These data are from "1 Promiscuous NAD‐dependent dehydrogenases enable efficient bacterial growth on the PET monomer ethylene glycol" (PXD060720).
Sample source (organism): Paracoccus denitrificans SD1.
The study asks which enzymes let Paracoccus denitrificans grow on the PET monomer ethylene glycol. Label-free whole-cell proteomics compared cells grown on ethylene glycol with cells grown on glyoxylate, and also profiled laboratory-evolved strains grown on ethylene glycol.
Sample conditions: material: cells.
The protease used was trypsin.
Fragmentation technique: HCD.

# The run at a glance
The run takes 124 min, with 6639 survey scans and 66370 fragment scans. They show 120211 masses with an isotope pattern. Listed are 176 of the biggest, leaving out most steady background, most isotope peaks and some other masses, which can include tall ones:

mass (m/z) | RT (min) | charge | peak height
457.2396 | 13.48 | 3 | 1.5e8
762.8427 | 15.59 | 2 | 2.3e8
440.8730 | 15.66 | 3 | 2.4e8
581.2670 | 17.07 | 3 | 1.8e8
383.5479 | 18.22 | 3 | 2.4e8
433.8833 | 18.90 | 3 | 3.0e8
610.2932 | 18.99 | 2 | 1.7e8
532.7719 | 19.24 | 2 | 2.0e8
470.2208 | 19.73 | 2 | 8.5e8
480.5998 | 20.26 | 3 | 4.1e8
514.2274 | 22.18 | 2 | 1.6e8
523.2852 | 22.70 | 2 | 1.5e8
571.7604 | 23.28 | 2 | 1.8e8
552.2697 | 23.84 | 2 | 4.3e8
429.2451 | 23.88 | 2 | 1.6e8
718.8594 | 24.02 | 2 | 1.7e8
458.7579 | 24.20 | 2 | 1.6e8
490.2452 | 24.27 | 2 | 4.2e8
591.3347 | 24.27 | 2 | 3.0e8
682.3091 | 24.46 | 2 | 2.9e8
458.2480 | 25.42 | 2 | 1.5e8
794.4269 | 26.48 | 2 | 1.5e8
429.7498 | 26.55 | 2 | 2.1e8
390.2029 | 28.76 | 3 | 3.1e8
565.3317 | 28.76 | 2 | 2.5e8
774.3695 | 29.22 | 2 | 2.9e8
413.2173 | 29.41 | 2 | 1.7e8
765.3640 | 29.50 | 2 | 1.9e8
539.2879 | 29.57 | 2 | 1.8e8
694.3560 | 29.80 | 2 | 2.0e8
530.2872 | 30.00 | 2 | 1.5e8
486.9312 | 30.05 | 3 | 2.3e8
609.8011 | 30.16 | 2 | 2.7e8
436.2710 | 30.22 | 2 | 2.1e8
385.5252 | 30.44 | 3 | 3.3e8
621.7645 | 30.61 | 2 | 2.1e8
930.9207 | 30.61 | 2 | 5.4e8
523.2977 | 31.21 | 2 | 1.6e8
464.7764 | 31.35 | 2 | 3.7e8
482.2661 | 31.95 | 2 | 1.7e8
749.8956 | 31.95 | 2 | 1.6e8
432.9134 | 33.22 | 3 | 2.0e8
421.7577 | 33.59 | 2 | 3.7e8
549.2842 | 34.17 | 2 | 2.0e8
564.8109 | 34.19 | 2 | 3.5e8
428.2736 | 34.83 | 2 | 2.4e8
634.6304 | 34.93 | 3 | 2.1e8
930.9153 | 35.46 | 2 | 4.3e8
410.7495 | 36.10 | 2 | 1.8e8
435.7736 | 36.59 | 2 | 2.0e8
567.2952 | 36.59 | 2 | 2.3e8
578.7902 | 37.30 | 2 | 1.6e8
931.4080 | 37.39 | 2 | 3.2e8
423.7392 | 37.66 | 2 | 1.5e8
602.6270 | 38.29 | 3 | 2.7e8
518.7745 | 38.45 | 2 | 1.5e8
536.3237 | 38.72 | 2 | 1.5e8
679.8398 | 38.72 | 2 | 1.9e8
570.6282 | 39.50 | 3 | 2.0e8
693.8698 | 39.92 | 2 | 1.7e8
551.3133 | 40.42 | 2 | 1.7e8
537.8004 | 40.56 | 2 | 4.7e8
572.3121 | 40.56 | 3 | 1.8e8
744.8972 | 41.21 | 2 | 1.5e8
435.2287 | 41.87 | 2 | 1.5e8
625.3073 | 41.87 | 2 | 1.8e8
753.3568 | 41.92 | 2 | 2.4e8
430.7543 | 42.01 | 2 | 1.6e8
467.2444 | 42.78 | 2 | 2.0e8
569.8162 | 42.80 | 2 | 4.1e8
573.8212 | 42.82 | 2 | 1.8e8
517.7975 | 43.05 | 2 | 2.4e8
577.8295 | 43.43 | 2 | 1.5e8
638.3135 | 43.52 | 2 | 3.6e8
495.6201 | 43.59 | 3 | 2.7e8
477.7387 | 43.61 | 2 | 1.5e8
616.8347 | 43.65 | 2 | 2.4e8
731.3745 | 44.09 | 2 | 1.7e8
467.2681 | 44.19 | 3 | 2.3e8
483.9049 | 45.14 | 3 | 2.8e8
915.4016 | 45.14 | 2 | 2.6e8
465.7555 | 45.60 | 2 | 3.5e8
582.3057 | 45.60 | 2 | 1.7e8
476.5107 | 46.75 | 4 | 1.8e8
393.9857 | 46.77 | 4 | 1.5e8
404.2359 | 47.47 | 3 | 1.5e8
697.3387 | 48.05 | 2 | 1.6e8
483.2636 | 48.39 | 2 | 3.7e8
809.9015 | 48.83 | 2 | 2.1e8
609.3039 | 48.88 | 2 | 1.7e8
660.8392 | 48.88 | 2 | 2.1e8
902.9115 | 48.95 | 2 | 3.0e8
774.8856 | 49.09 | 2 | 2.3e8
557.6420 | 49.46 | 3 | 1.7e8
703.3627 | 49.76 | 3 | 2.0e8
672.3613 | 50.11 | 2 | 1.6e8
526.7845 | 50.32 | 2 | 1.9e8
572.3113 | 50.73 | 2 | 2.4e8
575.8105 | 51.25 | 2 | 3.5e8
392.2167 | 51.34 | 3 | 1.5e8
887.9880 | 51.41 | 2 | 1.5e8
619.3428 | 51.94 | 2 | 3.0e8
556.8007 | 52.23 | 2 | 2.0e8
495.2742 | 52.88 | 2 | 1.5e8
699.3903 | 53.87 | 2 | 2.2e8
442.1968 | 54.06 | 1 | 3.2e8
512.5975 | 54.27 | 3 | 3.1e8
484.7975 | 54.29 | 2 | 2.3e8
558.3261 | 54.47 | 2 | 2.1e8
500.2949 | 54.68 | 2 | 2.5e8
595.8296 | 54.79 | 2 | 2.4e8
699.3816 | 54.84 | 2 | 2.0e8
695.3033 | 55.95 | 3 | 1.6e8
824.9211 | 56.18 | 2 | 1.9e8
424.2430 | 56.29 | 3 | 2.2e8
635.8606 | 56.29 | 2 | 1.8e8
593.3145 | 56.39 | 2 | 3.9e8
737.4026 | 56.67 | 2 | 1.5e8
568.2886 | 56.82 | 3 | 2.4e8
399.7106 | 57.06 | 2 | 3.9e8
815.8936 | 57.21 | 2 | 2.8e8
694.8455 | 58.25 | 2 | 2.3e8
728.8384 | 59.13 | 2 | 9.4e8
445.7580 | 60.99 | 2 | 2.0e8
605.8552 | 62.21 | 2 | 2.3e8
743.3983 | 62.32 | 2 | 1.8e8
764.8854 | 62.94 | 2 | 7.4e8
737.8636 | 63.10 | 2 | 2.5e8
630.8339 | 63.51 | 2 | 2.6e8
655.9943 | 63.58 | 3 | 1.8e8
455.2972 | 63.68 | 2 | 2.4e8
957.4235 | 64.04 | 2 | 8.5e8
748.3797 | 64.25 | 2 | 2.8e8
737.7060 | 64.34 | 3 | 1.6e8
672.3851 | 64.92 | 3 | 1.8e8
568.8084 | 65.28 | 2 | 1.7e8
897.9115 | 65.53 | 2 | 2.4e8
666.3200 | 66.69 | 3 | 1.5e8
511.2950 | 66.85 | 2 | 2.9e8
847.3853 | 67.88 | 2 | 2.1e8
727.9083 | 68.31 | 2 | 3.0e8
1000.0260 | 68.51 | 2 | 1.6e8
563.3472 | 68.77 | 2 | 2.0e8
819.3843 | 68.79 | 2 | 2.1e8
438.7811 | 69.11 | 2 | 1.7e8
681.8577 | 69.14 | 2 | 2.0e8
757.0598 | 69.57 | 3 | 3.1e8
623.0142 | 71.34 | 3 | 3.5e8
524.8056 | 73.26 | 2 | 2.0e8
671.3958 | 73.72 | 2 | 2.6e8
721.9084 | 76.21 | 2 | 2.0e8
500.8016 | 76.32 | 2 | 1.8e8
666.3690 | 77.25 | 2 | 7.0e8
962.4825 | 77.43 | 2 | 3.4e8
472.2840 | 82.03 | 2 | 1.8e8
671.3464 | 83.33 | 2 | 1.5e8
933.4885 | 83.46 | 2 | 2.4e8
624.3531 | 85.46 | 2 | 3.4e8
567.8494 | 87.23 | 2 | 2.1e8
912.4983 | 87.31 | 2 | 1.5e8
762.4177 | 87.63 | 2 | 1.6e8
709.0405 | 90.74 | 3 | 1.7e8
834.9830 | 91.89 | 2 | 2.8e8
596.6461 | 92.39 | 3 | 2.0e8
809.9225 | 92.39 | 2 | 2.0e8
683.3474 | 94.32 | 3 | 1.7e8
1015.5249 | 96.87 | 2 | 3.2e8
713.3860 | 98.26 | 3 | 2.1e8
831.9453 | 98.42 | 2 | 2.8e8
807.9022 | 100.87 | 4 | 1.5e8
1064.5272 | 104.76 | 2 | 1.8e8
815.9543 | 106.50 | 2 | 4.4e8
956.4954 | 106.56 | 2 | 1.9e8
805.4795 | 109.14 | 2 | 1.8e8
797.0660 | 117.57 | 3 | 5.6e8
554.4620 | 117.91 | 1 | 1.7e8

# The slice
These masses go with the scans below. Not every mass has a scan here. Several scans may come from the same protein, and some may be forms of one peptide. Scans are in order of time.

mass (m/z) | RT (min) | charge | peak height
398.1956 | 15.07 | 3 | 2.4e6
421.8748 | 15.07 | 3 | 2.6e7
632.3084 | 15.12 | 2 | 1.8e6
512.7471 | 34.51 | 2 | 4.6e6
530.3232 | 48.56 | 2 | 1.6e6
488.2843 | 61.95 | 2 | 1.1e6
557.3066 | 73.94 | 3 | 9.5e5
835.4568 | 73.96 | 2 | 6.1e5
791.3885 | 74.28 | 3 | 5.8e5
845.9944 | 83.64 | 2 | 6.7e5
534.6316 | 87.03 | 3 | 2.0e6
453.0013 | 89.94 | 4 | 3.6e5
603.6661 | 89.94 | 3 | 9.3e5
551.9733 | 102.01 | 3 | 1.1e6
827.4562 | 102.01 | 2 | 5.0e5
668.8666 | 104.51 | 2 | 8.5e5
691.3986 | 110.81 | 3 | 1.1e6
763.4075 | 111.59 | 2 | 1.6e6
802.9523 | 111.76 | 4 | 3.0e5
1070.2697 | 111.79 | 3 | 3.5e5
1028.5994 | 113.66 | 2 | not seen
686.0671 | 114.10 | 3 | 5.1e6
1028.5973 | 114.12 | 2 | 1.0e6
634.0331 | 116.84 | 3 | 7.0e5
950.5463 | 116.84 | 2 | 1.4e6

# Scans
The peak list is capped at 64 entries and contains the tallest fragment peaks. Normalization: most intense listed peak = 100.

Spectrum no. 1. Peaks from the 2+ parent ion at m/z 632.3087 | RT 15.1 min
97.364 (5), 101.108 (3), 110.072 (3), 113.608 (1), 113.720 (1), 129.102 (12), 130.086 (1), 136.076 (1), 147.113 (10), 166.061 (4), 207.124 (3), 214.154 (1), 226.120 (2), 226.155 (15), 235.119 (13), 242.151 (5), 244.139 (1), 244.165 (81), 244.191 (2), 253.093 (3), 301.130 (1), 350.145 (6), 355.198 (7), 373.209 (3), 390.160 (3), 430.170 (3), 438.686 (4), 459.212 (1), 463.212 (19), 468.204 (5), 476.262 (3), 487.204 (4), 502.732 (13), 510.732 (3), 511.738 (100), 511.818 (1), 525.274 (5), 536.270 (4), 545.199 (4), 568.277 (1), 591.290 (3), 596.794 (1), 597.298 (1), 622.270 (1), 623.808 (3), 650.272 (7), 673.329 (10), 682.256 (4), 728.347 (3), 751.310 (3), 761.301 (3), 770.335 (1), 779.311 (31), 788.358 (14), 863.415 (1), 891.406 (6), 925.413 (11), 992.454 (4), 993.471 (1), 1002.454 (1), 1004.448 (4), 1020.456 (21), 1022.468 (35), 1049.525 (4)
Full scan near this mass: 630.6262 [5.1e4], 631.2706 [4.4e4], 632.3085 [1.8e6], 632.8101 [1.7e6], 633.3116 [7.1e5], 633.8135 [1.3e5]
Labelled peaks:
y1: 147.113
y2: 244.165
y3: 373.209
y4: 536.270
y5: 673.329
y6: 788.358
y7: 925.413
y7^2+: 463.212
y8: 1022.468
y8^2+: 511.738
y9^2+: 568.277
y10^2+: 596.794
b3: 242.151
b5: 476.262
b6: 591.290
b7: 728.347
b8: 891.406
b9: 1020.456
b9^2+: 510.732
y1-H2O: 129.102
y1-NH3: 130.086
y2-H2O: 226.155
y3-H2O: 355.198
y8-H2O: 1004.448
y8-H2O^2+: 502.732
b9-H2O: 1002.454
a3: 214.154
a8: 863.415
a9: 992.454
int. PH-CO: 207.124
int. PH: 235.119
int. HD: 253.093
int. HY: 301.130
int. PHD: 350.145
int. HYE: 430.170
int. PHDH: 487.204
int. DHYE: 545.199
int. PHDHY: 650.272
int. PHDHYE: 779.311
immonium K: 101.108
immonium H: 110.072
immonium Y: 136.076
y10^2+ isotope: 597.298
Proposed peptide: AGIPHDHYEPK
Est. probability: 0.99

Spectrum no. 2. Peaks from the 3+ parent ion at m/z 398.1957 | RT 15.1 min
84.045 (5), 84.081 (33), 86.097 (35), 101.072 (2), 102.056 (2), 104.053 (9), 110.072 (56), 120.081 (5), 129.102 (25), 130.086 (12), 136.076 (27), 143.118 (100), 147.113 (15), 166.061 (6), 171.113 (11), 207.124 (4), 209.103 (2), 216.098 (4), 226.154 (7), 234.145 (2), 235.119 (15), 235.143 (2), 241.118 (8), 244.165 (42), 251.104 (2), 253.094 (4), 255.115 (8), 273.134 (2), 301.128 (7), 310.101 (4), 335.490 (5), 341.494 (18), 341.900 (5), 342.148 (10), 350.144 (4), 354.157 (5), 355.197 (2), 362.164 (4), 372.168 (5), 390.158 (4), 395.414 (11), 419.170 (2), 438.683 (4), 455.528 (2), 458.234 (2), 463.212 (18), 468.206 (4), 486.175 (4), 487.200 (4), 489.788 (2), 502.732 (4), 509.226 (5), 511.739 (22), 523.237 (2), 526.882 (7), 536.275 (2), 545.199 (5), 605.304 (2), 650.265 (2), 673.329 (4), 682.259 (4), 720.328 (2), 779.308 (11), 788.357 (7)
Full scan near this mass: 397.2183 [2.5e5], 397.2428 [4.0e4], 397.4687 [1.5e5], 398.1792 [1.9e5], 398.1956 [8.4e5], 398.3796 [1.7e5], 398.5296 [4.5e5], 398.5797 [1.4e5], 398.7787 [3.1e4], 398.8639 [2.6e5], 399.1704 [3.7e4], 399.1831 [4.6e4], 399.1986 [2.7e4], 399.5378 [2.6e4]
Relative to scan 1, this peptide measures about 71.04 Da lighter. Shared peaks include that scan's y1, y2, y4, y5, y6, y7^2+ and y8^2+. Moved by the same mass: scan 1's b3 to 171.113 (b2 here).
Labelled peaks:
y1: 147.113
y2: 244.165
y4: 536.275
y5: 673.329
y6: 788.357
y7^2+: 463.212
y8^2+: 511.739
y8^3+: 341.494
b2: 171.113
y1-H2O: 129.102
y1-NH3: 130.086
y2-H2O: 226.154
y3-H2O: 355.197
y8-H2O^2+: 502.732
a2: 143.118
int. PH-CO: 207.124
int. PH: 235.119
int. HD: 253.094
int. HY-CO: 273.134
int. HY: 301.128
int. PHD: 350.144
int. DHYE: 545.199
int. PHDHY: 650.265
int. PHDHYE: 779.308
immonium E-H2O: 84.045
immonium K-NH3: 84.081
immonium L/I: 86.097
immonium E: 102.056
immonium H: 110.072
immonium Y: 136.076
Proposed peptide: GIPHDHYEPK
Est. probability: 0.99

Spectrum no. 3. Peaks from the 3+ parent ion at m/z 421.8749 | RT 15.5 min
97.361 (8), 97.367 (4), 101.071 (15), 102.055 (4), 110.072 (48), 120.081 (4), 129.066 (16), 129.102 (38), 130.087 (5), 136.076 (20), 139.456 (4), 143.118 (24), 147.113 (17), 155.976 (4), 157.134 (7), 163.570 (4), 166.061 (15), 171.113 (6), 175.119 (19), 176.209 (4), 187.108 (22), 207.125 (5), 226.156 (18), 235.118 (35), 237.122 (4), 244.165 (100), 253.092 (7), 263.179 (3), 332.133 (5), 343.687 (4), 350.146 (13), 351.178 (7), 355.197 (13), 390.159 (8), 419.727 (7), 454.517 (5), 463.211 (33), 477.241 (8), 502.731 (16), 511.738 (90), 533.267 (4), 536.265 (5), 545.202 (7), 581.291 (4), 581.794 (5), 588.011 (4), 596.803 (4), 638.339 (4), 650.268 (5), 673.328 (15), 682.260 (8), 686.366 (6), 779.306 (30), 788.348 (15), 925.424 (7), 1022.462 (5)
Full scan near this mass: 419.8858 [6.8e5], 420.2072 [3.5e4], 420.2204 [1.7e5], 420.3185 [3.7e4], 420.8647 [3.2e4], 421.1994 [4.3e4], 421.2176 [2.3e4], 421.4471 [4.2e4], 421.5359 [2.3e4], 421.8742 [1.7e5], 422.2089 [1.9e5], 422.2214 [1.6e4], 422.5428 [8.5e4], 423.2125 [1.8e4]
The same neutral mass as scan 1, at another charge and at about the same time. The peaks in common include scan 1's y2, y4, y5, y6, y7, y7^2+, y8 and y8^2+.
Labelled peaks:
y1: 147.113
y2: 244.165
y3^2+: 187.108
y4: 536.265
y5: 673.328
y6: 788.348
y7: 925.424
y7^2+: 463.211
y8: 1022.462
y8^2+: 511.738
b2: 129.066
y1-H2O: 129.102
y1-NH3: 130.087
y2-H2O: 226.156
y3-H2O: 355.197
y8-H2O^2+: 502.731
a2: 101.071
int. GI-CO: 143.118
int. GI: 171.113
int. PH-CO: 207.125
int. PH: 235.118
int. HD: 253.092
int. PHD: 350.146
int. DHYE: 545.202
int. PHDHY: 650.268
int. PHDHYE: 779.306
immonium E: 102.055
immonium H: 110.072
immonium Y: 136.076
Proposed peptide: AGIPHDHYEPK
Est. probability: 0.99

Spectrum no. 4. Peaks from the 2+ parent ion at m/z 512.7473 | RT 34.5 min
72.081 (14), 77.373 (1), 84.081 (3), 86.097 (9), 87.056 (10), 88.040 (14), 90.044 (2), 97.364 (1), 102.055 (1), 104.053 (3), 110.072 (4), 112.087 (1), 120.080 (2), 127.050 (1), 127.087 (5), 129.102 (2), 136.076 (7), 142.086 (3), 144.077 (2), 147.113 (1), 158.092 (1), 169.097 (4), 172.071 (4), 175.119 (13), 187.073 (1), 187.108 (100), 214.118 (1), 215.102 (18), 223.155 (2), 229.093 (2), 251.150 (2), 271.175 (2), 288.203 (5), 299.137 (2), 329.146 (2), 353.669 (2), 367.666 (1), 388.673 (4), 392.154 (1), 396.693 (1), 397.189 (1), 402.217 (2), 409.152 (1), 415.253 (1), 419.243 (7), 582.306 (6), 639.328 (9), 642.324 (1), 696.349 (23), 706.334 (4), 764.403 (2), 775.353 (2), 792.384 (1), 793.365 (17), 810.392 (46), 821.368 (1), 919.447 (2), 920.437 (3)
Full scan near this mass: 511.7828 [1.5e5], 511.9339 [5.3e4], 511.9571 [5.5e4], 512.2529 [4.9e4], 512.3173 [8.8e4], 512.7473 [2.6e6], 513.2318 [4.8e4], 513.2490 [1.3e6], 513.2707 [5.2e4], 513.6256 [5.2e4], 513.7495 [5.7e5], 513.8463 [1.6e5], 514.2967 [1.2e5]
Labelled peaks:
y1: 175.119
y2: 288.203
y3: 419.243
y4: 582.306
y5: 639.328
y6: 696.349
y7: 810.392
b2: 215.102
b3: 329.146
y1-NH3: 158.092
y2-NH3: 271.175
y3-NH3: 402.217
y7-NH3: 793.365
y7-NH3^2+: 397.189
a1: 88.040
a2: 187.108
int. NG-CO: 144.077
int. NG: 172.071
int. VN: 214.118
int. NGG: 229.093
int. NGGY: 392.154
int. GGYM: 409.152
immonium V: 72.081
immonium L/I: 86.097
immonium N: 87.056
immonium M: 104.053
immonium R-NH3: 112.087
immonium Y: 136.076
Proposed peptide: DVNGGYMLR
Est. probability: 0.99

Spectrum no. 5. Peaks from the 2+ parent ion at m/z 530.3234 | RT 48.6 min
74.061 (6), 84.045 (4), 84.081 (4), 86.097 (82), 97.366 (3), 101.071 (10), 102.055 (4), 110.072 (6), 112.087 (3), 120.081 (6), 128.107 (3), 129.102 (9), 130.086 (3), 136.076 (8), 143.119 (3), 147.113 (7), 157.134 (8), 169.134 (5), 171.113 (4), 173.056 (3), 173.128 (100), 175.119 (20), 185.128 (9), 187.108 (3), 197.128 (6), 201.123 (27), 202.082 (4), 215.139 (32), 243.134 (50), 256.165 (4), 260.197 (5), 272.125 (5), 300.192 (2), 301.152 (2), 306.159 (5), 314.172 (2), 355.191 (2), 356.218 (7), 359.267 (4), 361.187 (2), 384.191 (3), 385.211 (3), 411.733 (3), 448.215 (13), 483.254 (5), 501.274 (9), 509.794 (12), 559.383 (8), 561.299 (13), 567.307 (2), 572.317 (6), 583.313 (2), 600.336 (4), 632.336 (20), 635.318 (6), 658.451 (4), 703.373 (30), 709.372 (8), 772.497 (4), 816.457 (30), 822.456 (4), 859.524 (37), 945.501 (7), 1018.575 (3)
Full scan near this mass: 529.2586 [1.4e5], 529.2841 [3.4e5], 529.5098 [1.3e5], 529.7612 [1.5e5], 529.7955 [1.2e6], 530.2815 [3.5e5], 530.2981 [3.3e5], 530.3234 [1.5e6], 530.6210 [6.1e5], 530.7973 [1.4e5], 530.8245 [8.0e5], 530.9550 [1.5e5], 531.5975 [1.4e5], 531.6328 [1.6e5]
Labelled peaks:
y1: 147.113
y2: 260.197
y3: 359.267
y5: 559.383
y6: 658.451
y7: 772.497
y8: 859.524
b2: 201.123
b5: 501.274
y1-H2O: 129.102
y1-NH3: 130.086
b4-H2O: 384.191
b5-H2O: 483.254
a1: 74.061
a2: 173.128
int. VS: 187.108
int. SN: 202.082
int. VSL: 300.192
int. VSN: 301.152
immonium K-NH3: 84.081
immonium L/I: 86.097
Proposed peptide: TVSNVSLVLK
Est. probability: 0.99
Likely interfering peptide: IEIAALSADR, charge 2, m/z 529.80; its peaks: y1 175.119, b2 243.134, b3 356.218, y4 448.215, y5 561.299, y6 632.336, y7 703.373, y8 816.457, y9 945.501

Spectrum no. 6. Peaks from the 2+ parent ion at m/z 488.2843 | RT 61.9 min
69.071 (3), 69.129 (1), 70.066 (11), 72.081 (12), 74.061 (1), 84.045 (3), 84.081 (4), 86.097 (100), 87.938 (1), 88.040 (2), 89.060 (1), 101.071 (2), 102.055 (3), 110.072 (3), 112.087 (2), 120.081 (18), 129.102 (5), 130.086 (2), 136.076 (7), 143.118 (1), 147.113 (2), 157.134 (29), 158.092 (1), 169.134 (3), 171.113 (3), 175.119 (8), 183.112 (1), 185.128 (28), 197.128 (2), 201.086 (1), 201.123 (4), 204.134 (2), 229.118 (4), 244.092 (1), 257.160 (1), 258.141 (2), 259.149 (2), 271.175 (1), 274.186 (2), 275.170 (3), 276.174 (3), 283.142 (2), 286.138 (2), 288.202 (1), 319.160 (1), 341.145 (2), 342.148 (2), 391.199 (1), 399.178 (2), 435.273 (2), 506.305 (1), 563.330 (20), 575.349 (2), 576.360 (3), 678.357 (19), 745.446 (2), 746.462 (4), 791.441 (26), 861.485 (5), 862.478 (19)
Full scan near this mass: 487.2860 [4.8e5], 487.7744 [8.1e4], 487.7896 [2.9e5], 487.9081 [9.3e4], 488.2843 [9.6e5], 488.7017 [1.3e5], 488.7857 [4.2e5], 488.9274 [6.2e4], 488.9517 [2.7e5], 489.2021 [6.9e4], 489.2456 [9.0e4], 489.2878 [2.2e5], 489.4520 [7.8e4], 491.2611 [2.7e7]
Labelled peaks:
y1: 175.119
y2: 288.202
y3: 435.273
y4: 506.305
y5: 563.330
y6: 678.357
y7: 791.441
y8: 862.478
b2: 185.128
y1-NH3: 158.092
y2-NH3: 271.175
a2: 157.134
int. LD-CO: 201.123
int. LD: 229.118
int. DGA: 244.092
int. LDG: 286.138
immonium L/I: 86.097
immonium D: 88.040
immonium R-NH3: 112.087
immonium F: 120.081
Proposed peptide: IALDGAFIR
Est. probability: 0.99

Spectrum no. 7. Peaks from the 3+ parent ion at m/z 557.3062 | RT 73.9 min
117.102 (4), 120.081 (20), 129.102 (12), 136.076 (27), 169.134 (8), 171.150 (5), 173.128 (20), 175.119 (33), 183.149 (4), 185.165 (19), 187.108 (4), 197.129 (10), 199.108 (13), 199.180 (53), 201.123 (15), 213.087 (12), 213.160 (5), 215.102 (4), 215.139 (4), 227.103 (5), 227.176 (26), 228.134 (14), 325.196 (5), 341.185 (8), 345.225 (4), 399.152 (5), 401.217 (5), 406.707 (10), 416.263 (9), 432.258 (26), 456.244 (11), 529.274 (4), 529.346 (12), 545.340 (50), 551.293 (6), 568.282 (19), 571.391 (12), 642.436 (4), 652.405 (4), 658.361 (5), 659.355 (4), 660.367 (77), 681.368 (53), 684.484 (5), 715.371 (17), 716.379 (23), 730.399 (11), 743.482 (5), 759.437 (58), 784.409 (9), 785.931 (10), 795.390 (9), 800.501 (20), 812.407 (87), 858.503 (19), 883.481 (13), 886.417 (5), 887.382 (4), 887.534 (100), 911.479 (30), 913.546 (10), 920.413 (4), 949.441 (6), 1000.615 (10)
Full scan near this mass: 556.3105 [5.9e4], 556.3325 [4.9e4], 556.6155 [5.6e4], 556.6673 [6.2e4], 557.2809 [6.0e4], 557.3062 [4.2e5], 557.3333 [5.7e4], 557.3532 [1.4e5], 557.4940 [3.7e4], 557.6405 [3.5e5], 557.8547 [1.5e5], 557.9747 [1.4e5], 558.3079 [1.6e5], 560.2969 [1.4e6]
Labelled peaks:
y1: 175.119
y3: 345.225
y4: 432.258
y5: 545.340
y6: 660.367
y7: 759.437
y8: 858.503
b5: 568.282
b6: 681.368
b6^2+: 341.185
b7: 812.407
b7^2+: 406.707
b8: 911.479
b8^2+: 456.244
b7-NH3: 795.390
a7: 784.409
a8: 883.481
int. LS-CO: 173.128
int. VD-CO: 187.108
int. LS: 201.123
int. PD: 213.087
int. VD: 215.102
int. ARP: 325.196
Proposed peptide: QARPDLMVVDLSIGR
Est. probability: 0.99

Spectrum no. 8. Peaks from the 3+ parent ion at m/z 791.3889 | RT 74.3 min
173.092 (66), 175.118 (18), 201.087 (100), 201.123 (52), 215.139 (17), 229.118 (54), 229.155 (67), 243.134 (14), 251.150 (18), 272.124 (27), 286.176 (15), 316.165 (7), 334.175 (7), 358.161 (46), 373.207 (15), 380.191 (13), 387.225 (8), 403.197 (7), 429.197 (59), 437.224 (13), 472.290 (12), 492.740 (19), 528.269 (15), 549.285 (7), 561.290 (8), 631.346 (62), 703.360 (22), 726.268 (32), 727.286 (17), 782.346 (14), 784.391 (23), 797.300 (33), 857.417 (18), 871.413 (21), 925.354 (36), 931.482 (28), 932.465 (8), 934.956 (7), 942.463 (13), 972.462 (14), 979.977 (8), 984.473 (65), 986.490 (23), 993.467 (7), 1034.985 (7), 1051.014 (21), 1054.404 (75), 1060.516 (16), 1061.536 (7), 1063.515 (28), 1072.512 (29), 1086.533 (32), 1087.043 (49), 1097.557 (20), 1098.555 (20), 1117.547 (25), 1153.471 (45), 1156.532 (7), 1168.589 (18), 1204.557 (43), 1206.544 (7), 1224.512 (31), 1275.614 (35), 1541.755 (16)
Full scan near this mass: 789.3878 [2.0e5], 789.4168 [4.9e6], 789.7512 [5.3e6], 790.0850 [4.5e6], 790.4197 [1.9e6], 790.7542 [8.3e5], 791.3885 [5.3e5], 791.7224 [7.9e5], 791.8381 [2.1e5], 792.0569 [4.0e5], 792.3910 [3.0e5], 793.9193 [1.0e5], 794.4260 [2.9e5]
Labelled peaks: none made
Proposed peptide: not identified

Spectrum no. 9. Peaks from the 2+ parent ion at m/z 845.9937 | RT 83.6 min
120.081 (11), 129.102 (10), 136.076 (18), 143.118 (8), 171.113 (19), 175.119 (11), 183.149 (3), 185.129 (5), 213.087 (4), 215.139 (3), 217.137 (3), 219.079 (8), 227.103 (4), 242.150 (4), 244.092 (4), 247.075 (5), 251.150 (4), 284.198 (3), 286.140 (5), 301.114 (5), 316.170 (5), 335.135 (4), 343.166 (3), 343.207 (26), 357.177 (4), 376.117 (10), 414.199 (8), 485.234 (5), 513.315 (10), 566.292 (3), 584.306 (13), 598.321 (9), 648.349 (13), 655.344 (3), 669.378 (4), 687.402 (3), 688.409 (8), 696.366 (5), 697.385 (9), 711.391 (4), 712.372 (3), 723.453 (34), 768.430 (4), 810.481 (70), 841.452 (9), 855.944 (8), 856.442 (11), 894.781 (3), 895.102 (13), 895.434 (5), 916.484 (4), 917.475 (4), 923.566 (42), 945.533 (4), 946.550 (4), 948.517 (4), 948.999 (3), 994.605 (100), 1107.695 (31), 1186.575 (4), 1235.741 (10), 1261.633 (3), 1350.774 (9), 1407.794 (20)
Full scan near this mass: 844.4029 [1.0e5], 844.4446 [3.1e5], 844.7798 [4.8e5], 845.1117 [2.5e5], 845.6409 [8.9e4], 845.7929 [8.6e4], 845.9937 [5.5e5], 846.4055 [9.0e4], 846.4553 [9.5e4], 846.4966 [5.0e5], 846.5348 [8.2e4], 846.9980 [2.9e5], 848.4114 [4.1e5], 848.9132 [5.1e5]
Labelled peaks:
y1: 175.119
y3: 343.207
y5: 513.315
y7: 723.453
y8: 810.481
y9: 923.566
y10: 994.605
y11: 1107.695
y12: 1235.741
y13: 1350.774
y14: 1407.794
b2: 171.113
b3: 284.198
b6: 584.306
b7: 697.385
b8: 768.430
b6-H2O: 566.292
a2: 143.118
int. AL: 185.129
int. QI: 242.150
int. DQ: 244.092
int. LGD: 286.140
int. GDQ: 301.114
int. DQI: 357.177
int. LGDQ: 414.199
Proposed peptide: VALGDQIAISPLGLPAR
Est. probability: 0.99

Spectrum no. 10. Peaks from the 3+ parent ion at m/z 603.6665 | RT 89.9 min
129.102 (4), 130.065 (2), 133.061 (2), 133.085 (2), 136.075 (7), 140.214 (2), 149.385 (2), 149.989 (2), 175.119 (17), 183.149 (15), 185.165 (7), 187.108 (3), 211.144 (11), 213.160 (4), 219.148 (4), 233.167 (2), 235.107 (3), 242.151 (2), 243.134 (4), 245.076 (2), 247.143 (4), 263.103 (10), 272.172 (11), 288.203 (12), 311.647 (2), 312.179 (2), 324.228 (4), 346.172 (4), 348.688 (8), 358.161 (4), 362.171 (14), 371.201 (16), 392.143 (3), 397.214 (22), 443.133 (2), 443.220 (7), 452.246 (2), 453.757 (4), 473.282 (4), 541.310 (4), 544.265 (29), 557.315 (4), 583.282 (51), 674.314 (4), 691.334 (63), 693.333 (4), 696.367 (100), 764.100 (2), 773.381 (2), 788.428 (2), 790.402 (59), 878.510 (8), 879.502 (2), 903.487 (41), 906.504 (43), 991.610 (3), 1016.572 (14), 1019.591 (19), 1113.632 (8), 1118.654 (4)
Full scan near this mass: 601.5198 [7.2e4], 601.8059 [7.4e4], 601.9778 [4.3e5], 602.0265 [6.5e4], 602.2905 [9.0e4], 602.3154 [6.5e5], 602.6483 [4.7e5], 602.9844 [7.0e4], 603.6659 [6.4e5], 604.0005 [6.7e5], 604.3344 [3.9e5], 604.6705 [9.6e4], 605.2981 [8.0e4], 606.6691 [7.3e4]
Labelled peaks:
y1: 175.119
y2: 312.179
y3: 443.220
y4: 544.265
y5: 691.334
y5^2+: 346.172
y6: 790.402
y7: 903.487
y7^2+: 452.246
y8: 1016.572
y9: 1113.632
y9^2+: 557.315
b3: 371.201
b5: 583.282
b6: 696.367
b6^2+: 348.688
b7^2+: 397.214
b8: 906.504
b8^2+: 453.757
b9: 1019.591
b10: 1118.654
y5-NH3: 674.314
y6-NH3: 773.381
a8: 878.510
int. LP-CO: 183.149
int. LV-CO: 185.165
int. LP: 211.144
int. LV: 213.160
int. VF-CO: 219.148
int. VF: 247.143
int. LPI: 324.228
Proposed peptide: RVDPDLPILVFTMHR
Est. probability: 0.99

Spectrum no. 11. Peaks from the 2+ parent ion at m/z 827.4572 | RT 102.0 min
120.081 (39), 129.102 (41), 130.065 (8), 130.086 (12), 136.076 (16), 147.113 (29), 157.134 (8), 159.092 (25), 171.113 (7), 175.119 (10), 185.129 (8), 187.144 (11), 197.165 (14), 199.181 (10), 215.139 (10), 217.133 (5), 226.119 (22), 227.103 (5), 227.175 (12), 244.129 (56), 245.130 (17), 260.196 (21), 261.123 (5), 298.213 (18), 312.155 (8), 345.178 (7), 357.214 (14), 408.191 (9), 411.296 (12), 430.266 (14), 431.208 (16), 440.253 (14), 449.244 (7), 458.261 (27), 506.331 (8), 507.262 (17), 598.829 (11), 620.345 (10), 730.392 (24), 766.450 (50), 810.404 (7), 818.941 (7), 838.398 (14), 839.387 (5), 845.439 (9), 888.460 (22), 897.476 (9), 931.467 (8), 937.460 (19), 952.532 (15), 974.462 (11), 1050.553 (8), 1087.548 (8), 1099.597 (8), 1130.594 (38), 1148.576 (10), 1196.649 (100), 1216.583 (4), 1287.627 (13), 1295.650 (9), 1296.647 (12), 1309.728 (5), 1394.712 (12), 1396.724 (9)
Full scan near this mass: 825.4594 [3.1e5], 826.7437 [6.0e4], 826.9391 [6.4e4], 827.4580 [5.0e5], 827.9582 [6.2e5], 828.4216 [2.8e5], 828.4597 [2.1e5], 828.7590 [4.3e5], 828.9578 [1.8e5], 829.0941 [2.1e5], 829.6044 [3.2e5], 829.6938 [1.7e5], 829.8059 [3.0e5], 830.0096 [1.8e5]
Labelled peaks:
y1: 147.113
y2: 260.196
y4: 506.331
y6: 766.450
y7: 952.532
y8: 1099.597
y9: 1196.649
y9^2+: 598.829
y10: 1309.728
b2: 244.129
b3: 345.178
b4: 458.261
b7: 888.460
b9: 1148.576
b10: 1295.650
b11: 1394.712
y1-H2O: 129.102
y1-NH3: 130.086
b2-H2O: 226.119
b2-NH3: 227.103
b4-H2O: 440.253
a4: 430.266
prec-NH3^2+: 818.941
int. TL-CO: 187.144
int. TL: 215.139
int. PF-CO: 217.133
int. PF: 245.130
int. PY: 261.123
int. PYF: 408.191
int. PFW: 431.208
int. PYFV: 507.262
int. PYFVI: 620.345
immonium F: 120.081
immonium Y: 136.076
immonium W: 159.092
b10 isotope: 1296.647
Proposed peptide: KDTLPFWPYFVIK
Est. probability: 0.99
Likely interfering peptide: RKPATVEDWLAEIEDPVLMDR, charge 3, m/z 828.42; its peaks: y1 175.119, y6 730.392, b8 897.476, y8 974.462, y9 1087.548, y10 1216.583, y11 1287.627, b12 1396.724

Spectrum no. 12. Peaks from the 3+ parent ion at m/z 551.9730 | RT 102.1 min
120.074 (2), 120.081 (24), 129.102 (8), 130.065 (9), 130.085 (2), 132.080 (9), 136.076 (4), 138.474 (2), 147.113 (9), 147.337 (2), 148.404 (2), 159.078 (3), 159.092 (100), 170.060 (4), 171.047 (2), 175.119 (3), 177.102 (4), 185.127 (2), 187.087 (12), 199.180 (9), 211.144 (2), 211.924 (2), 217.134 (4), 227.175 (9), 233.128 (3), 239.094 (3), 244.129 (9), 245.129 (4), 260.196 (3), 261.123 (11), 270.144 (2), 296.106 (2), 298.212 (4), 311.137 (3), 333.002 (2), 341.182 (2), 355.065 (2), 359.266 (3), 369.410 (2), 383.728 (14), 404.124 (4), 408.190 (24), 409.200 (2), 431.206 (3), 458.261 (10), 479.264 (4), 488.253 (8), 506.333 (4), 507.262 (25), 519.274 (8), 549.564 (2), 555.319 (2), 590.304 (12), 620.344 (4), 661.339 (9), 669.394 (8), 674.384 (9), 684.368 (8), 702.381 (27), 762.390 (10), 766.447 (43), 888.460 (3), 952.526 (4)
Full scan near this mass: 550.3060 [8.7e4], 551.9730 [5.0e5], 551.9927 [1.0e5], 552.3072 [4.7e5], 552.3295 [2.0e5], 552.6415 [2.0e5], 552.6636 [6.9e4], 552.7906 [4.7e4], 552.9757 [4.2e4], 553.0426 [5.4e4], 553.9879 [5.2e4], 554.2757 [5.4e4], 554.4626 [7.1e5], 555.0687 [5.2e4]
The same neutral mass as scan 11, in a different charge state and at about the same time. Recurring here: scan 11's b2, b4, b7, y1, y2, y4, y6 and y7.
Labelled peaks:
y1: 147.113
y2: 260.196
y3: 359.266
y4: 506.333
y5: 669.394
y6: 766.447
y6^2+: 383.728
y7: 952.526
b2: 244.129
b4: 458.261
b6: 702.381
b7: 888.460
y1-H2O: 129.102
y1-NH3: 130.085
b6-H2O: 684.368
a6: 674.384
int. LP: 211.144
int. PF-CO: 217.134
int. PY-CO: 233.128
int. PF: 245.129
int. PY: 261.123
int. YF: 311.137
int. PYF: 408.190
int. PFW: 431.206
int. PYFV: 507.262
int. PYFVI: 620.344
immonium F: 120.081
immonium Y: 136.076
immonium W: 159.092
Proposed peptide: KDTLPFWPYFVIK
Est. probability: 0.99

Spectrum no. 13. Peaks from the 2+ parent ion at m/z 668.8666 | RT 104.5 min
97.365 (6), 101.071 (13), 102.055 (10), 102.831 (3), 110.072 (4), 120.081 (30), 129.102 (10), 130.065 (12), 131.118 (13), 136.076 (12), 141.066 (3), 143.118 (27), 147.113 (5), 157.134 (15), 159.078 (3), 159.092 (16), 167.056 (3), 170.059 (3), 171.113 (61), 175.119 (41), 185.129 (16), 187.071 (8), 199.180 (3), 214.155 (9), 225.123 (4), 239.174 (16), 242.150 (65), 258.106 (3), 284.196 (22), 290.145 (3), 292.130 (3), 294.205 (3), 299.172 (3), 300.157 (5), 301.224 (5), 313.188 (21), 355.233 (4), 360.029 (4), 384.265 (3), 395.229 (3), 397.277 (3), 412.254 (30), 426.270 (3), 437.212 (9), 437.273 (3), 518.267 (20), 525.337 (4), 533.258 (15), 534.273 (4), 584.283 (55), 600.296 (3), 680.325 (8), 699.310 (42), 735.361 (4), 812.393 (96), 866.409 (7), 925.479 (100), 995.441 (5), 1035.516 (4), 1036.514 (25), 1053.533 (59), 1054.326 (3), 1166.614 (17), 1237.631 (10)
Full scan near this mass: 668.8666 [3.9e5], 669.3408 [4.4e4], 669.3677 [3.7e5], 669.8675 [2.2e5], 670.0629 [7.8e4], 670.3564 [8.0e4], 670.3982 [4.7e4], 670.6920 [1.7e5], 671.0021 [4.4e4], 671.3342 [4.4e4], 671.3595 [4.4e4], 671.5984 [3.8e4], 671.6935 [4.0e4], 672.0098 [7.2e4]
Labelled peaks:
y1: 175.119
y2: 290.145
y3: 437.212
y4: 584.283
y5: 699.310
y6: 812.393
y7: 925.479
y8: 1053.533
y9: 1166.614
b2: 171.113
b3: 284.196
b4: 412.254
b5: 525.337
y8-H2O: 1035.516
y8-NH3: 1036.514
y8-H2O^2+: 518.267
b4-NH3: 395.229
a2: 143.118
int. AI-CO: 157.134
int. AI: 185.129
int. IQ-CO: 214.155
int. IQ: 242.150
int. AIQ: 313.188
int. IQI: 355.233
int. AIQI: 426.270
immonium Q: 101.071
immonium F: 120.081
Proposed peptide: VAIQILDFFDR
Est. probability: 0.99

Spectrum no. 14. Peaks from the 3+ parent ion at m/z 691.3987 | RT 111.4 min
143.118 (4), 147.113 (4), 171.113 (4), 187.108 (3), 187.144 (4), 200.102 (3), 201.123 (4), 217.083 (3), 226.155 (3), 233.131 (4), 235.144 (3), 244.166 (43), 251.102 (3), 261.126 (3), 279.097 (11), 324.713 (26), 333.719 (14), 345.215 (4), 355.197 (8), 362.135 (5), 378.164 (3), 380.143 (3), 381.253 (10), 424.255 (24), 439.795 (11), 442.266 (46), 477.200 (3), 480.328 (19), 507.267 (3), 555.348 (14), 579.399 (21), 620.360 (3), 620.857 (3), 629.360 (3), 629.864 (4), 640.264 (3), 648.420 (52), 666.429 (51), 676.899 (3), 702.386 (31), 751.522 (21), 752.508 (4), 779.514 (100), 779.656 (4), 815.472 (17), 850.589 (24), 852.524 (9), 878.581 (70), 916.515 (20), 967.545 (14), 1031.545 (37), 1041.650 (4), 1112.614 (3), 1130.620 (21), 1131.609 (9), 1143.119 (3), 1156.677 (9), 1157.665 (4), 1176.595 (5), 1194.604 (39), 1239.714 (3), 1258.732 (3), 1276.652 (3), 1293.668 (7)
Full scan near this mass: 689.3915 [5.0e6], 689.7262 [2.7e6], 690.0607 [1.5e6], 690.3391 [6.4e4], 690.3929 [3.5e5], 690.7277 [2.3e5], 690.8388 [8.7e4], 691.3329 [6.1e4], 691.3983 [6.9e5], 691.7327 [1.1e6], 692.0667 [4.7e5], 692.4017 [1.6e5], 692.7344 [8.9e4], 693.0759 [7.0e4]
Labelled peaks:
y1: 147.113
y2: 244.166
y3: 345.215
y4: 442.266
y5: 555.348
y6: 702.386
y7: 815.472
y8: 916.515
y9: 1031.545
y10: 1194.604
y11: 1293.668
b4: 480.328
b5: 579.399
b6: 666.429
b6^2+: 333.719
b7: 779.514
b8: 878.581
b8^2+: 439.795
b9: 1041.650
b10: 1156.677
b11^2+: 629.360
y2-H2O: 226.155
y4-H2O: 424.255
y8-CH4SO: 852.524
y9-CH4SO: 967.545
y9-H2O^2+: 507.267
y10-H2O: 1176.595
y11-NH3: 1276.652
b6-H2O: 648.420
b6-H2O^2+: 324.713
b7-H2O^2+: 381.253
b11-H2O: 1239.714
b11-H2O^2+: 620.360
b11-NH3^2+: 620.857
b12-H2O^2+: 676.899
a7: 751.522
a8: 850.589
int. VS: 187.108
int. SL: 201.123
int. DT: 217.083
int. LM(ox)-CO: 233.131
int. YD-CO: 251.102
int. LM(ox): 261.126
int. YD: 279.097
int. YDT-H2O: 362.135
int. VYD: 378.164
int. YDT: 380.143
int. DTLM(ox): 477.200
b11^2+ isotope: 629.864
Proposed peptide: RLPIVSLVYDTLM(ox)IPTPK
Est. probability: 0.99

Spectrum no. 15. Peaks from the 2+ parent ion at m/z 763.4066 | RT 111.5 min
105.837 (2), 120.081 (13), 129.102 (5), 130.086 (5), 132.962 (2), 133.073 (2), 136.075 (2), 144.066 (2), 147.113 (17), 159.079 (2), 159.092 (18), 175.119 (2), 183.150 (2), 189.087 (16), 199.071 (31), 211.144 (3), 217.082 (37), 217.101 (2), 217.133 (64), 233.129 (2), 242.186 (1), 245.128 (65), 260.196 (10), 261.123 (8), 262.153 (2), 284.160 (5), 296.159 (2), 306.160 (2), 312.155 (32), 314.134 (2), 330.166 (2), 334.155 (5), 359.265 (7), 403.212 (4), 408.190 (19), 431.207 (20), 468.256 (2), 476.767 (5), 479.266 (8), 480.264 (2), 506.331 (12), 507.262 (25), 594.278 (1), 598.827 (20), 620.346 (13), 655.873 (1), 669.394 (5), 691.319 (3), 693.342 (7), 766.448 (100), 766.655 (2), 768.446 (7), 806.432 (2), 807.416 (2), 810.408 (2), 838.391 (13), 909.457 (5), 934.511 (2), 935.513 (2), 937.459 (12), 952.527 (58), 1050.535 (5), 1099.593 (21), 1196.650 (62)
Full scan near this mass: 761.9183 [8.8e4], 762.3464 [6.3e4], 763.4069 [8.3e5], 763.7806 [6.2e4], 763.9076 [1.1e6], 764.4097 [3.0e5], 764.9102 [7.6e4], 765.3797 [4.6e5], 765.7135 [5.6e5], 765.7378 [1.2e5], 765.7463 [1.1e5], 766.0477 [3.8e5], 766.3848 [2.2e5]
Compared with scan 12, the neutral mass is about 128.10 Da lighter. Shared peaks include that scan's y1, y2, y3, y4, y5, y6 and y7. Moved by the same mass: that scan's b4 to 330.166 (b3 here).
Labelled peaks:
y1: 147.113
y2: 260.196
y3: 359.265
y4: 506.331
y5: 669.394
y6: 766.448
y7: 952.527
y7^2+: 476.767
y8: 1099.593
y9: 1196.650
y9^2+: 598.827
b2: 217.082
b3: 330.166
y1-H2O: 129.102
y1-NH3: 130.086
y2-H2O: 242.186
y7-NH3^2+: 468.256
b2-H2O: 199.071
b3-H2O: 312.155
a2: 189.087
int. LP-CO: 183.150
int. LP: 211.144
int. PF-CO: 217.133
int. PY-CO: 233.129
int. PF: 245.128
int. PY: 261.123
int. FW-CO: 306.160
int. FW: 334.155
int. PYF: 408.190
int. PFW: 431.207
int. PYFV: 507.262
int. PYFVI: 620.346
int. PFWPY: 691.319
int. PFWPYF: 838.391
immonium F: 120.081
immonium Y: 136.075
immonium W: 159.092
Proposed peptide: DTLPFWPYFVIK
Est. probability: 0.99

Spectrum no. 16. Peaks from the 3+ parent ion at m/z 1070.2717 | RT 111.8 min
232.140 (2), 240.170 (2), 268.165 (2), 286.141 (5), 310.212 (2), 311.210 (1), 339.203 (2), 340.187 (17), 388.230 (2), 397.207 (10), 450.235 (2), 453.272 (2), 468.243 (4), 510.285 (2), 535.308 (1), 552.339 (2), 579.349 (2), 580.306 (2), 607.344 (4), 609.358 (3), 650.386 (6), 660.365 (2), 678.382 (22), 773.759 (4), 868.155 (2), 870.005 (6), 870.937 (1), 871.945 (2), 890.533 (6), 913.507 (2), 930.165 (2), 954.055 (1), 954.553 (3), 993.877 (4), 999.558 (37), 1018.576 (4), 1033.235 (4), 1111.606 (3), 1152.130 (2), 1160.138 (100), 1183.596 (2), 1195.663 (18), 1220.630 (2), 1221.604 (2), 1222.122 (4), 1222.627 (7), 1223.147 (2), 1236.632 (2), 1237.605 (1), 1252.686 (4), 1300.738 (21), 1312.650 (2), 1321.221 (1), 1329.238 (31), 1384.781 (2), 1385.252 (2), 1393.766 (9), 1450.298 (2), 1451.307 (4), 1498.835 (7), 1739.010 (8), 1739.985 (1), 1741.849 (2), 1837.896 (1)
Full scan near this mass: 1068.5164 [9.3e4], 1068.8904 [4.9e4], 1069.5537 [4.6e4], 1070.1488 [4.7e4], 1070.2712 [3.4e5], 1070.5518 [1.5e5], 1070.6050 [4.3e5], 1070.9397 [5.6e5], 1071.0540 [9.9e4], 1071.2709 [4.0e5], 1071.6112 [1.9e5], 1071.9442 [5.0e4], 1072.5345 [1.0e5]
Labelled peaks:
y9: 913.507
y10^2+: 535.308
y18^2+: 954.055
y19^2+: 1018.576
y21^2+: 1111.606
y22^2+: 1160.138
y23^2+: 1195.663
y25^2+: 1300.738
y26^2+: 1329.238
y27^2+: 1393.766
y28^2+: 1450.298
y29^2+: 1498.835
b3: 310.212
b5: 552.339
b6: 609.358
b9: 890.533
y27-NH3^2+: 1385.252
int. GPL: 268.165
int. VGE: 286.141
int. GPLA: 339.203
int. PLE: 340.187
int. PLEG: 397.207
int. PLEGPL: 607.344
y18^2+ isotope: 954.553
Proposed peptide: IVPLEGPLAPGEEGLVQLVLDRPLAATVGER
Est. probability: 0.90

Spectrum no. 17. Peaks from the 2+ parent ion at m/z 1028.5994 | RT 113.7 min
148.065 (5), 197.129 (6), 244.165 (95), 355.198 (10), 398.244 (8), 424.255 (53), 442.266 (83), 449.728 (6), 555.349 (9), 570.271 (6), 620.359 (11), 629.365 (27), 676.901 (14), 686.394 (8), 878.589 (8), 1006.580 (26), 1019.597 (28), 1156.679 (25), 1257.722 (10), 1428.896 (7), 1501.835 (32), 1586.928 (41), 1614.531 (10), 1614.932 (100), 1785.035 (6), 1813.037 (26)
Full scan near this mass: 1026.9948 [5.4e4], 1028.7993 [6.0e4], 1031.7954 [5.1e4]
Against scan 14, the neutral mass is about 15.99 Da lighter. The peaks in common include that scan's b8, b10, b11^2+, y2, y4 and y5. Moved by the same mass: that scan's y6 to 686.394.
Labelled peaks:
y2: 244.165
y4: 442.266
y5: 555.349
y6: 686.394
b8: 878.589
b10: 1156.679
b11: 1257.722
b11^2+: 629.365
b13: 1501.835
b14: 1614.932
b16: 1813.037
y4-H2O: 424.255
b11-H2O^2+: 620.359
b12-H2O^2+: 676.901
a14: 1586.928
a16: 1785.035
prec-H2O^2+: 1019.597
Proposed peptide: RLPIVSLVYDTLMIPTPK
Est. probability: 0.90

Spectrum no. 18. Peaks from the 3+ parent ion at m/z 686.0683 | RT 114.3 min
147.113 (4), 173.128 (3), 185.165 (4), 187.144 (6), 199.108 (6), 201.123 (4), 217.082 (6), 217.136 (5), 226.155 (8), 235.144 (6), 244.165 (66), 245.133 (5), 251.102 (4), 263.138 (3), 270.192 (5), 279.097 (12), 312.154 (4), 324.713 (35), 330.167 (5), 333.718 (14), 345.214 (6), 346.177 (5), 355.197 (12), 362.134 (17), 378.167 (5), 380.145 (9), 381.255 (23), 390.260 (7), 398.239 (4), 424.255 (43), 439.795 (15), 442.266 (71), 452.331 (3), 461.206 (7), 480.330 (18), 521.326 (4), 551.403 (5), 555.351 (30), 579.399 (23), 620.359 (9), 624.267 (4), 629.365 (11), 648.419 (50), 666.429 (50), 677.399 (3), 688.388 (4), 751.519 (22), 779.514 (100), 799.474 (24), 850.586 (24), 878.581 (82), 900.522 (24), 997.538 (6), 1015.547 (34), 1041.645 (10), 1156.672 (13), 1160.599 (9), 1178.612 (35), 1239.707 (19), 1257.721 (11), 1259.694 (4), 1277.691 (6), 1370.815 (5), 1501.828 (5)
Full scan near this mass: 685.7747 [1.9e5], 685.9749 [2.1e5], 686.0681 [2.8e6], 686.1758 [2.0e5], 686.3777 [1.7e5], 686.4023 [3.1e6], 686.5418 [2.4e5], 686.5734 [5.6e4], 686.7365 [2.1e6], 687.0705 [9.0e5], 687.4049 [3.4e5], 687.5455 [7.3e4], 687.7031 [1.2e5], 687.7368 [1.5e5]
The same neutral mass as scan 17, at another charge. Recurring here: scan 17's b8, b10, b11, b11^2+, y2, y4 and y5.
Labelled peaks:
y1: 147.113
y2: 244.165
y3: 345.214
y4: 442.266
y5: 555.351
y7: 799.474
y8: 900.522
y9: 1015.547
y10: 1178.612
y11: 1277.691
b2: 270.192
b4: 480.330
b5: 579.399
b6: 666.429
b6^2+: 333.718
b7: 779.514
b7^2+: 390.260
b8: 878.581
b8^2+: 439.795
b9: 1041.645
b9^2+: 521.326
b10: 1156.672
b11: 1257.721
b11^2+: 629.365
b12: 1370.815
y2-H2O: 226.155
y4-H2O: 424.255
y9-H2O: 997.538
y10-H2O: 1160.599
b6-H2O: 648.419
b6-H2O^2+: 324.713
b7-H2O^2+: 381.255
b11-H2O: 1239.707
b11-H2O^2+: 620.359
b12-NH3^2+: 677.399
a4: 452.331
a5: 551.403
a7: 751.519
a8: 850.586
int. SL-CO: 173.128
int. PT: 199.108
int. SL: 201.123
int. DT: 217.082
int. LM-CO: 217.136
int. VY-CO: 235.144
int. LM: 245.133
int. YD-CO: 251.102
int. VY: 263.138
int. YD: 279.097
int. DTL-H2O: 312.154
int. DTL: 330.167
int. TLM: 346.177
int. YDT-H2O: 362.134
int. VYD: 378.167
int. YDT: 380.145
int. DTLM: 461.206
Proposed peptide: RLPIVSLVYDTLMIPTPK
Est. probability: 0.99

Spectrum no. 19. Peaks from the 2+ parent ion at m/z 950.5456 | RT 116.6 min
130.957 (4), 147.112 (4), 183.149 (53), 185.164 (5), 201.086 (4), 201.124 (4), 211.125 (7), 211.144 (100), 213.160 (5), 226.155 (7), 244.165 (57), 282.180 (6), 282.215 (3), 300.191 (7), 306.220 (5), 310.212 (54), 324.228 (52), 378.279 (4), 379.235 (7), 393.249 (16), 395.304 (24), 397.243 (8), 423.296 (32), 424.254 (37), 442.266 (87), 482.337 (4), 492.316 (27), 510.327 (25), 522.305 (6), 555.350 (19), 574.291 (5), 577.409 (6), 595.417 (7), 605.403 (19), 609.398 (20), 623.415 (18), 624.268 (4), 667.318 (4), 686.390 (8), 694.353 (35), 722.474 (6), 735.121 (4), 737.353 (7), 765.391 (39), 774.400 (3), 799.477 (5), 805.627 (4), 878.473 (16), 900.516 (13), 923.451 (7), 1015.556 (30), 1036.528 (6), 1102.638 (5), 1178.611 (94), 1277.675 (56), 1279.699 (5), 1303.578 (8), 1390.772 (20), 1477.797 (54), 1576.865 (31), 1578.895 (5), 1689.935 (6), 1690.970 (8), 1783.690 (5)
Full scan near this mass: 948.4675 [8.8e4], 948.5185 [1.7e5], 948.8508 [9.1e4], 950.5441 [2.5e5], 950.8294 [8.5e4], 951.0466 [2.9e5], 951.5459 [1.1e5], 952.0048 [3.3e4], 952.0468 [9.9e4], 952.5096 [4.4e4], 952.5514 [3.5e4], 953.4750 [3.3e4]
Against scan 18, the neutral mass is about 156.11 Da lighter. Recurring here: that scan's y2, y4, y5, y7, y8, y9, y10 and y11. Shifted by that mass: scan 18's b4 to 324.228 (b3 here), b5 to 423.296 (b4 here), b6 to 510.327 (b5 here), b7 to 623.415 (b6 here), b8 to 722.474 (b7 here).
Labelled peaks:
y1: 147.112
y2: 244.165
y4: 442.266
y5: 555.350
y6: 686.390
y7: 799.477
y8: 900.516
y9: 1015.556
y10: 1178.611
y11: 1277.675
y12: 1390.772
y13: 1477.797
y14: 1576.865
y15: 1689.935
b2: 211.144
b3: 324.228
b4: 423.296
b5: 510.327
b6: 623.415
b7: 722.474
y2-H2O: 226.155
y4-H2O: 424.254
b3-H2O: 306.220
b5-H2O: 492.316
b6-H2O: 605.403
a2: 183.149
a4: 395.304
a5: 482.337
a6: 595.417
int. IV-CO: 185.164
int. SL: 201.124
int. IV: 213.160
int. IVS-H2O: 282.180
int. IVS: 300.191
int. PIV: 310.212
int. PIVS: 397.243
int. PIVSLV: 609.398
Proposed peptide: LPIVSLVYDTLMIPTPK
Est. probability: 0.99

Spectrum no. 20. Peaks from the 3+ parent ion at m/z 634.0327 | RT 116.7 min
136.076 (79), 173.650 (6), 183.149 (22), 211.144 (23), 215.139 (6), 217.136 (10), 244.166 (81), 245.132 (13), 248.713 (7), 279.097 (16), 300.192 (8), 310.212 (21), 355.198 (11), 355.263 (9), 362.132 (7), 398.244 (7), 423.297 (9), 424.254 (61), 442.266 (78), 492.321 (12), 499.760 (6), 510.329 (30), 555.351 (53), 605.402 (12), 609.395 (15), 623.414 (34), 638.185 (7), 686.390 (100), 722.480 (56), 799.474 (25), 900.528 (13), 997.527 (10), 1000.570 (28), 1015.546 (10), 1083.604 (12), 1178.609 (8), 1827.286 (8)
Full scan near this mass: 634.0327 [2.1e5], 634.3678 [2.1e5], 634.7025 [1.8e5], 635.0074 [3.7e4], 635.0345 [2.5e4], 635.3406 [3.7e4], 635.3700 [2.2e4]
The same neutral mass as scan 19, at another charge and at about the same time. Shared peaks include scan 19's y2, y4, y5, y6, y7, y8, y9 and y10.
Labelled peaks:
y2: 244.166
y4: 442.266
y5: 555.351
y6: 686.390
y7: 799.474
y8: 900.528
y9: 1015.546
y10: 1178.609
b2: 211.144
b4: 423.297
b5: 510.329
b6: 623.414
b7: 722.480
b9: 1000.570
y4-H2O: 424.254
y9-NH3^2+: 499.760
b5-H2O: 492.321
b6-H2O: 605.402
b10-H2O: 1083.604
a2: 183.149
int. TL: 215.139
int. LM-CO: 217.136
int. LM: 245.132
int. YD: 279.097
int. IVS: 300.192
int. PIV: 310.212
int. PIVSLV: 609.395
immonium Y: 136.076
Proposed peptide: LPIVSLVYDTLMIPTPK
Est. probability: 0.98

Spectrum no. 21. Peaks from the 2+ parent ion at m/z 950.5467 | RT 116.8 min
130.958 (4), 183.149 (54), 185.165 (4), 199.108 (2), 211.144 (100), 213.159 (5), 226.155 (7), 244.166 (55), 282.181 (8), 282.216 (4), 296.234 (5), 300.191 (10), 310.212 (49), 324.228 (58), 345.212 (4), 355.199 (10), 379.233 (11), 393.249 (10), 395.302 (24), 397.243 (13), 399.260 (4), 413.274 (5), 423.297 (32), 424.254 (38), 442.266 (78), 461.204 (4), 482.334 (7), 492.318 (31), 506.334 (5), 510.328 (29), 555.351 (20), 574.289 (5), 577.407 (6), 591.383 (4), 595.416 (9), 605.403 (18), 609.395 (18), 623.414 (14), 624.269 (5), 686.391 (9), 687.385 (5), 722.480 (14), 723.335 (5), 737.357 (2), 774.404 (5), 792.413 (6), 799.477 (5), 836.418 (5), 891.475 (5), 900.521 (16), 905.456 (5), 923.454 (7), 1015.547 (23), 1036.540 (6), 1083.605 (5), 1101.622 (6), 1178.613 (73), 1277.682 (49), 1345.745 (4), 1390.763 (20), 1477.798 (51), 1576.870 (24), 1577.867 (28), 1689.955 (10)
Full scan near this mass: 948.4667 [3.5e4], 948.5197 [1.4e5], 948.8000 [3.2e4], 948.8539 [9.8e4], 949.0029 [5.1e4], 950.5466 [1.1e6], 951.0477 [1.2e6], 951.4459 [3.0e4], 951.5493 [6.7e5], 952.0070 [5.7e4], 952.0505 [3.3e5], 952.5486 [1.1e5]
The same precursor as scan 19 and at about the same time. Shared peaks include scan 19's y8, y9, y10, y11, y12, y13, y14 and y15.
Labelled peaks:
y2: 244.166
y3: 345.212
y4: 442.266
y5: 555.351
y6: 686.391
y7: 799.477
y8: 900.521
y9: 1015.547
y10: 1178.613
y11: 1277.682
y12: 1390.763
y13: 1477.798
y14: 1576.870
y15: 1689.955
b2: 211.144
b3: 324.228
b4: 423.297
b5: 510.328
b6: 623.414
b7: 722.480
b10: 1101.622
b12: 1345.745
y2-H2O: 226.155
y4-H2O: 424.254
b5-H2O: 492.318
b6-H2O: 605.403
b10-H2O: 1083.605
a2: 183.149
a3: 296.234
a4: 395.302
a5: 482.334
a6: 595.416
int. IV-CO: 185.165
int. PT: 199.108
int. IV: 213.159
int. IVS-H2O: 282.181
int. IVS: 300.191
int. PIV: 310.212
int. PIVS: 397.243
int. VSLV: 399.260
int. IVSL: 413.274
int. DTLM: 461.204
int. PIVSLV: 609.395
y14 isotope: 1577.867
Proposed peptide: LPIVSLVYDTLMIPTPK
Est. probability: 0.99

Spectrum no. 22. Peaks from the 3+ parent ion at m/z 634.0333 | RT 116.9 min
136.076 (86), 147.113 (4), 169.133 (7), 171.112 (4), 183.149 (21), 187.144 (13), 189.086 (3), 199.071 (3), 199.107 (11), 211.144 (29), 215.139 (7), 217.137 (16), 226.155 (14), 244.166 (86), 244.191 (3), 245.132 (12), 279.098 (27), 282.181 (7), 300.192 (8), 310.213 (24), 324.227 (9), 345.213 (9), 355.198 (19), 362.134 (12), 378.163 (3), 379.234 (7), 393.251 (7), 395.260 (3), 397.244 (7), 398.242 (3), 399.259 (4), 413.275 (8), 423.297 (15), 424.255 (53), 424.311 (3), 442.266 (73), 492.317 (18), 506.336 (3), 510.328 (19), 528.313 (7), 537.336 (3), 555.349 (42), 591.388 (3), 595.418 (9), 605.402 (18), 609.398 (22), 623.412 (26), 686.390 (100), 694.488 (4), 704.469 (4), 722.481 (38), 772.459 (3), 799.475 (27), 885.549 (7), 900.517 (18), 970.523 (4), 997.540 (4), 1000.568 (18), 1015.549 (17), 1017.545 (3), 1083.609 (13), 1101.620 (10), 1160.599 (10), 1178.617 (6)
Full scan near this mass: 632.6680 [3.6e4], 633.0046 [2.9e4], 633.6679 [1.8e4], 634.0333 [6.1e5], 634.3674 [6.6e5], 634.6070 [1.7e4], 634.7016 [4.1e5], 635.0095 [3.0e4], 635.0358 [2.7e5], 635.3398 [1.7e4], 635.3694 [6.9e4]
The same neutral mass as scan 21, in a different charge state and at about the same time. Recurring here: that scan's y3, y4, y5, y6, y7, y8, y9 and y10.
Labelled peaks:
y1: 147.113
y2: 244.166
y3: 345.213
y4: 442.266
y5: 555.349
y6: 686.390
y7: 799.475
y8: 900.517
y9: 1015.549
y10: 1178.617
b2: 211.144
b3: 324.227
b4: 423.297
b5: 510.328
b6: 623.412
b7: 722.481
b8: 885.549
b9: 1000.568
b10: 1101.620
y2-H2O: 226.155
y4-H2O: 424.255
y5-H2O: 537.336
y9-H2O: 997.540
y10-H2O: 1160.599
b5-H2O: 492.317
b6-H2O: 605.402
b7-H2O: 704.469
b10-H2O: 1083.609
a2: 183.149
a6: 595.418
a7: 694.488
int. PT-CO: 171.112
int. TL-CO: 187.144
int. PT: 199.107
int. TL: 215.139
int. LM-CO: 217.137
int. LM: 245.132
int. YD: 279.098
int. IVS-H2O: 282.181
int. IVS: 300.192
int. PIV: 310.213
int. VYD: 378.163
int. PIVS: 397.244
int. VSLV: 399.259
int. IVSL: 413.275
int. PIVSLV: 609.398
immonium Y: 136.076
Proposed peptide: LPIVSLVYDTLMIPTPK
Est. probability: 0.99

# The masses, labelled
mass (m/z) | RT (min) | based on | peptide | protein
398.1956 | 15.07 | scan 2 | GIPHDHYEPK | petB
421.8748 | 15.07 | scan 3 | AGIPHDHYEPK | petB
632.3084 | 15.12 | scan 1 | AGIPHDHYEPK | petB
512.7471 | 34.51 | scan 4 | DVNGGYMLR | petB
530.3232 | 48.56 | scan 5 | TVSNVSLVLK | moxX
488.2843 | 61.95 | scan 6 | IALDGAFIR | Selenocysteine-specific elongation factor (A1B5W5)
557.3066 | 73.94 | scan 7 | QARPDLMVVDLSIGR | moxX
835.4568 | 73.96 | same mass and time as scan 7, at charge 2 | QARPDLMVVDLSIGR | moxX
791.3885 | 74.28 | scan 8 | not assigned | -
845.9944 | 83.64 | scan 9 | VALGDQIAISPLGLPAR | Selenocysteine-specific elongation factor (A1B5W5)
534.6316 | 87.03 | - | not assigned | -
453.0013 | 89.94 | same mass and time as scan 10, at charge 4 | RVDPDLPILVFTMHR | moxX
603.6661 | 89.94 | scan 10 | RVDPDLPILVFTMHR | moxX
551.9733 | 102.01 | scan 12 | KDTLPFWPYFVIK | petB
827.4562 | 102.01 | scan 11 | KDTLPFWPYFVIK | petB
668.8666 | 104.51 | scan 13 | VAIQILDFFDR | Selenocysteine-specific elongation factor (A1B5W5)
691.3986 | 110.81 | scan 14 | RLPIVSLVYDTLM(ox)IPTPK | petB
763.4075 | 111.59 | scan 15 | DTLPFWPYFVIK | petB
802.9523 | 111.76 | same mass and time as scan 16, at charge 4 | IVPLEGPLAPGEEGLVQLVLDRPLAATVGER | Selenocysteine-specific elongation factor (A1B5W5)
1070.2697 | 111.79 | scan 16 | IVPLEGPLAPGEEGLVQLVLDRPLAATVGER | Selenocysteine-specific elongation factor (A1B5W5)
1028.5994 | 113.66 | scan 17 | RLPIVSLVYDTLMIPTPK | petB
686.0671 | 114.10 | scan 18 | RLPIVSLVYDTLMIPTPK | petB
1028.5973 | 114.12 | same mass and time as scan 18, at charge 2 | RLPIVSLVYDTLMIPTPK | petB
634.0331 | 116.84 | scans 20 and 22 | LPIVSLVYDTLMIPTPK | petB
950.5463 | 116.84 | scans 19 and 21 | LPIVSLVYDTLMIPTPK | petB

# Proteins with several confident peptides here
- Scans 1, 2, 3, 4, 11, 12, 14, 15, 17, 18, 19, 20, 21 and 22: 7 peptides of Cytochrome b (petB, P05418). These scans cover residues 2-12, 22-39, 86-94 and 239-251 of its 440 residues.
- Scans 5, 7 and 10: 3 peptides of Methanol utilization control regulatory protein MoxX (moxX, P29904). These scans cover residues 57-71, 85-99 and 192-201 of its 223 residues.
- Scans 6, 9, 13 and 16: 4 peptides of Selenocysteine-specific elongation factor (Pden_2825, A1B5W5). These scans cover residues 203-219, 304-334, 486-494 and 603-613 of its 643 residues.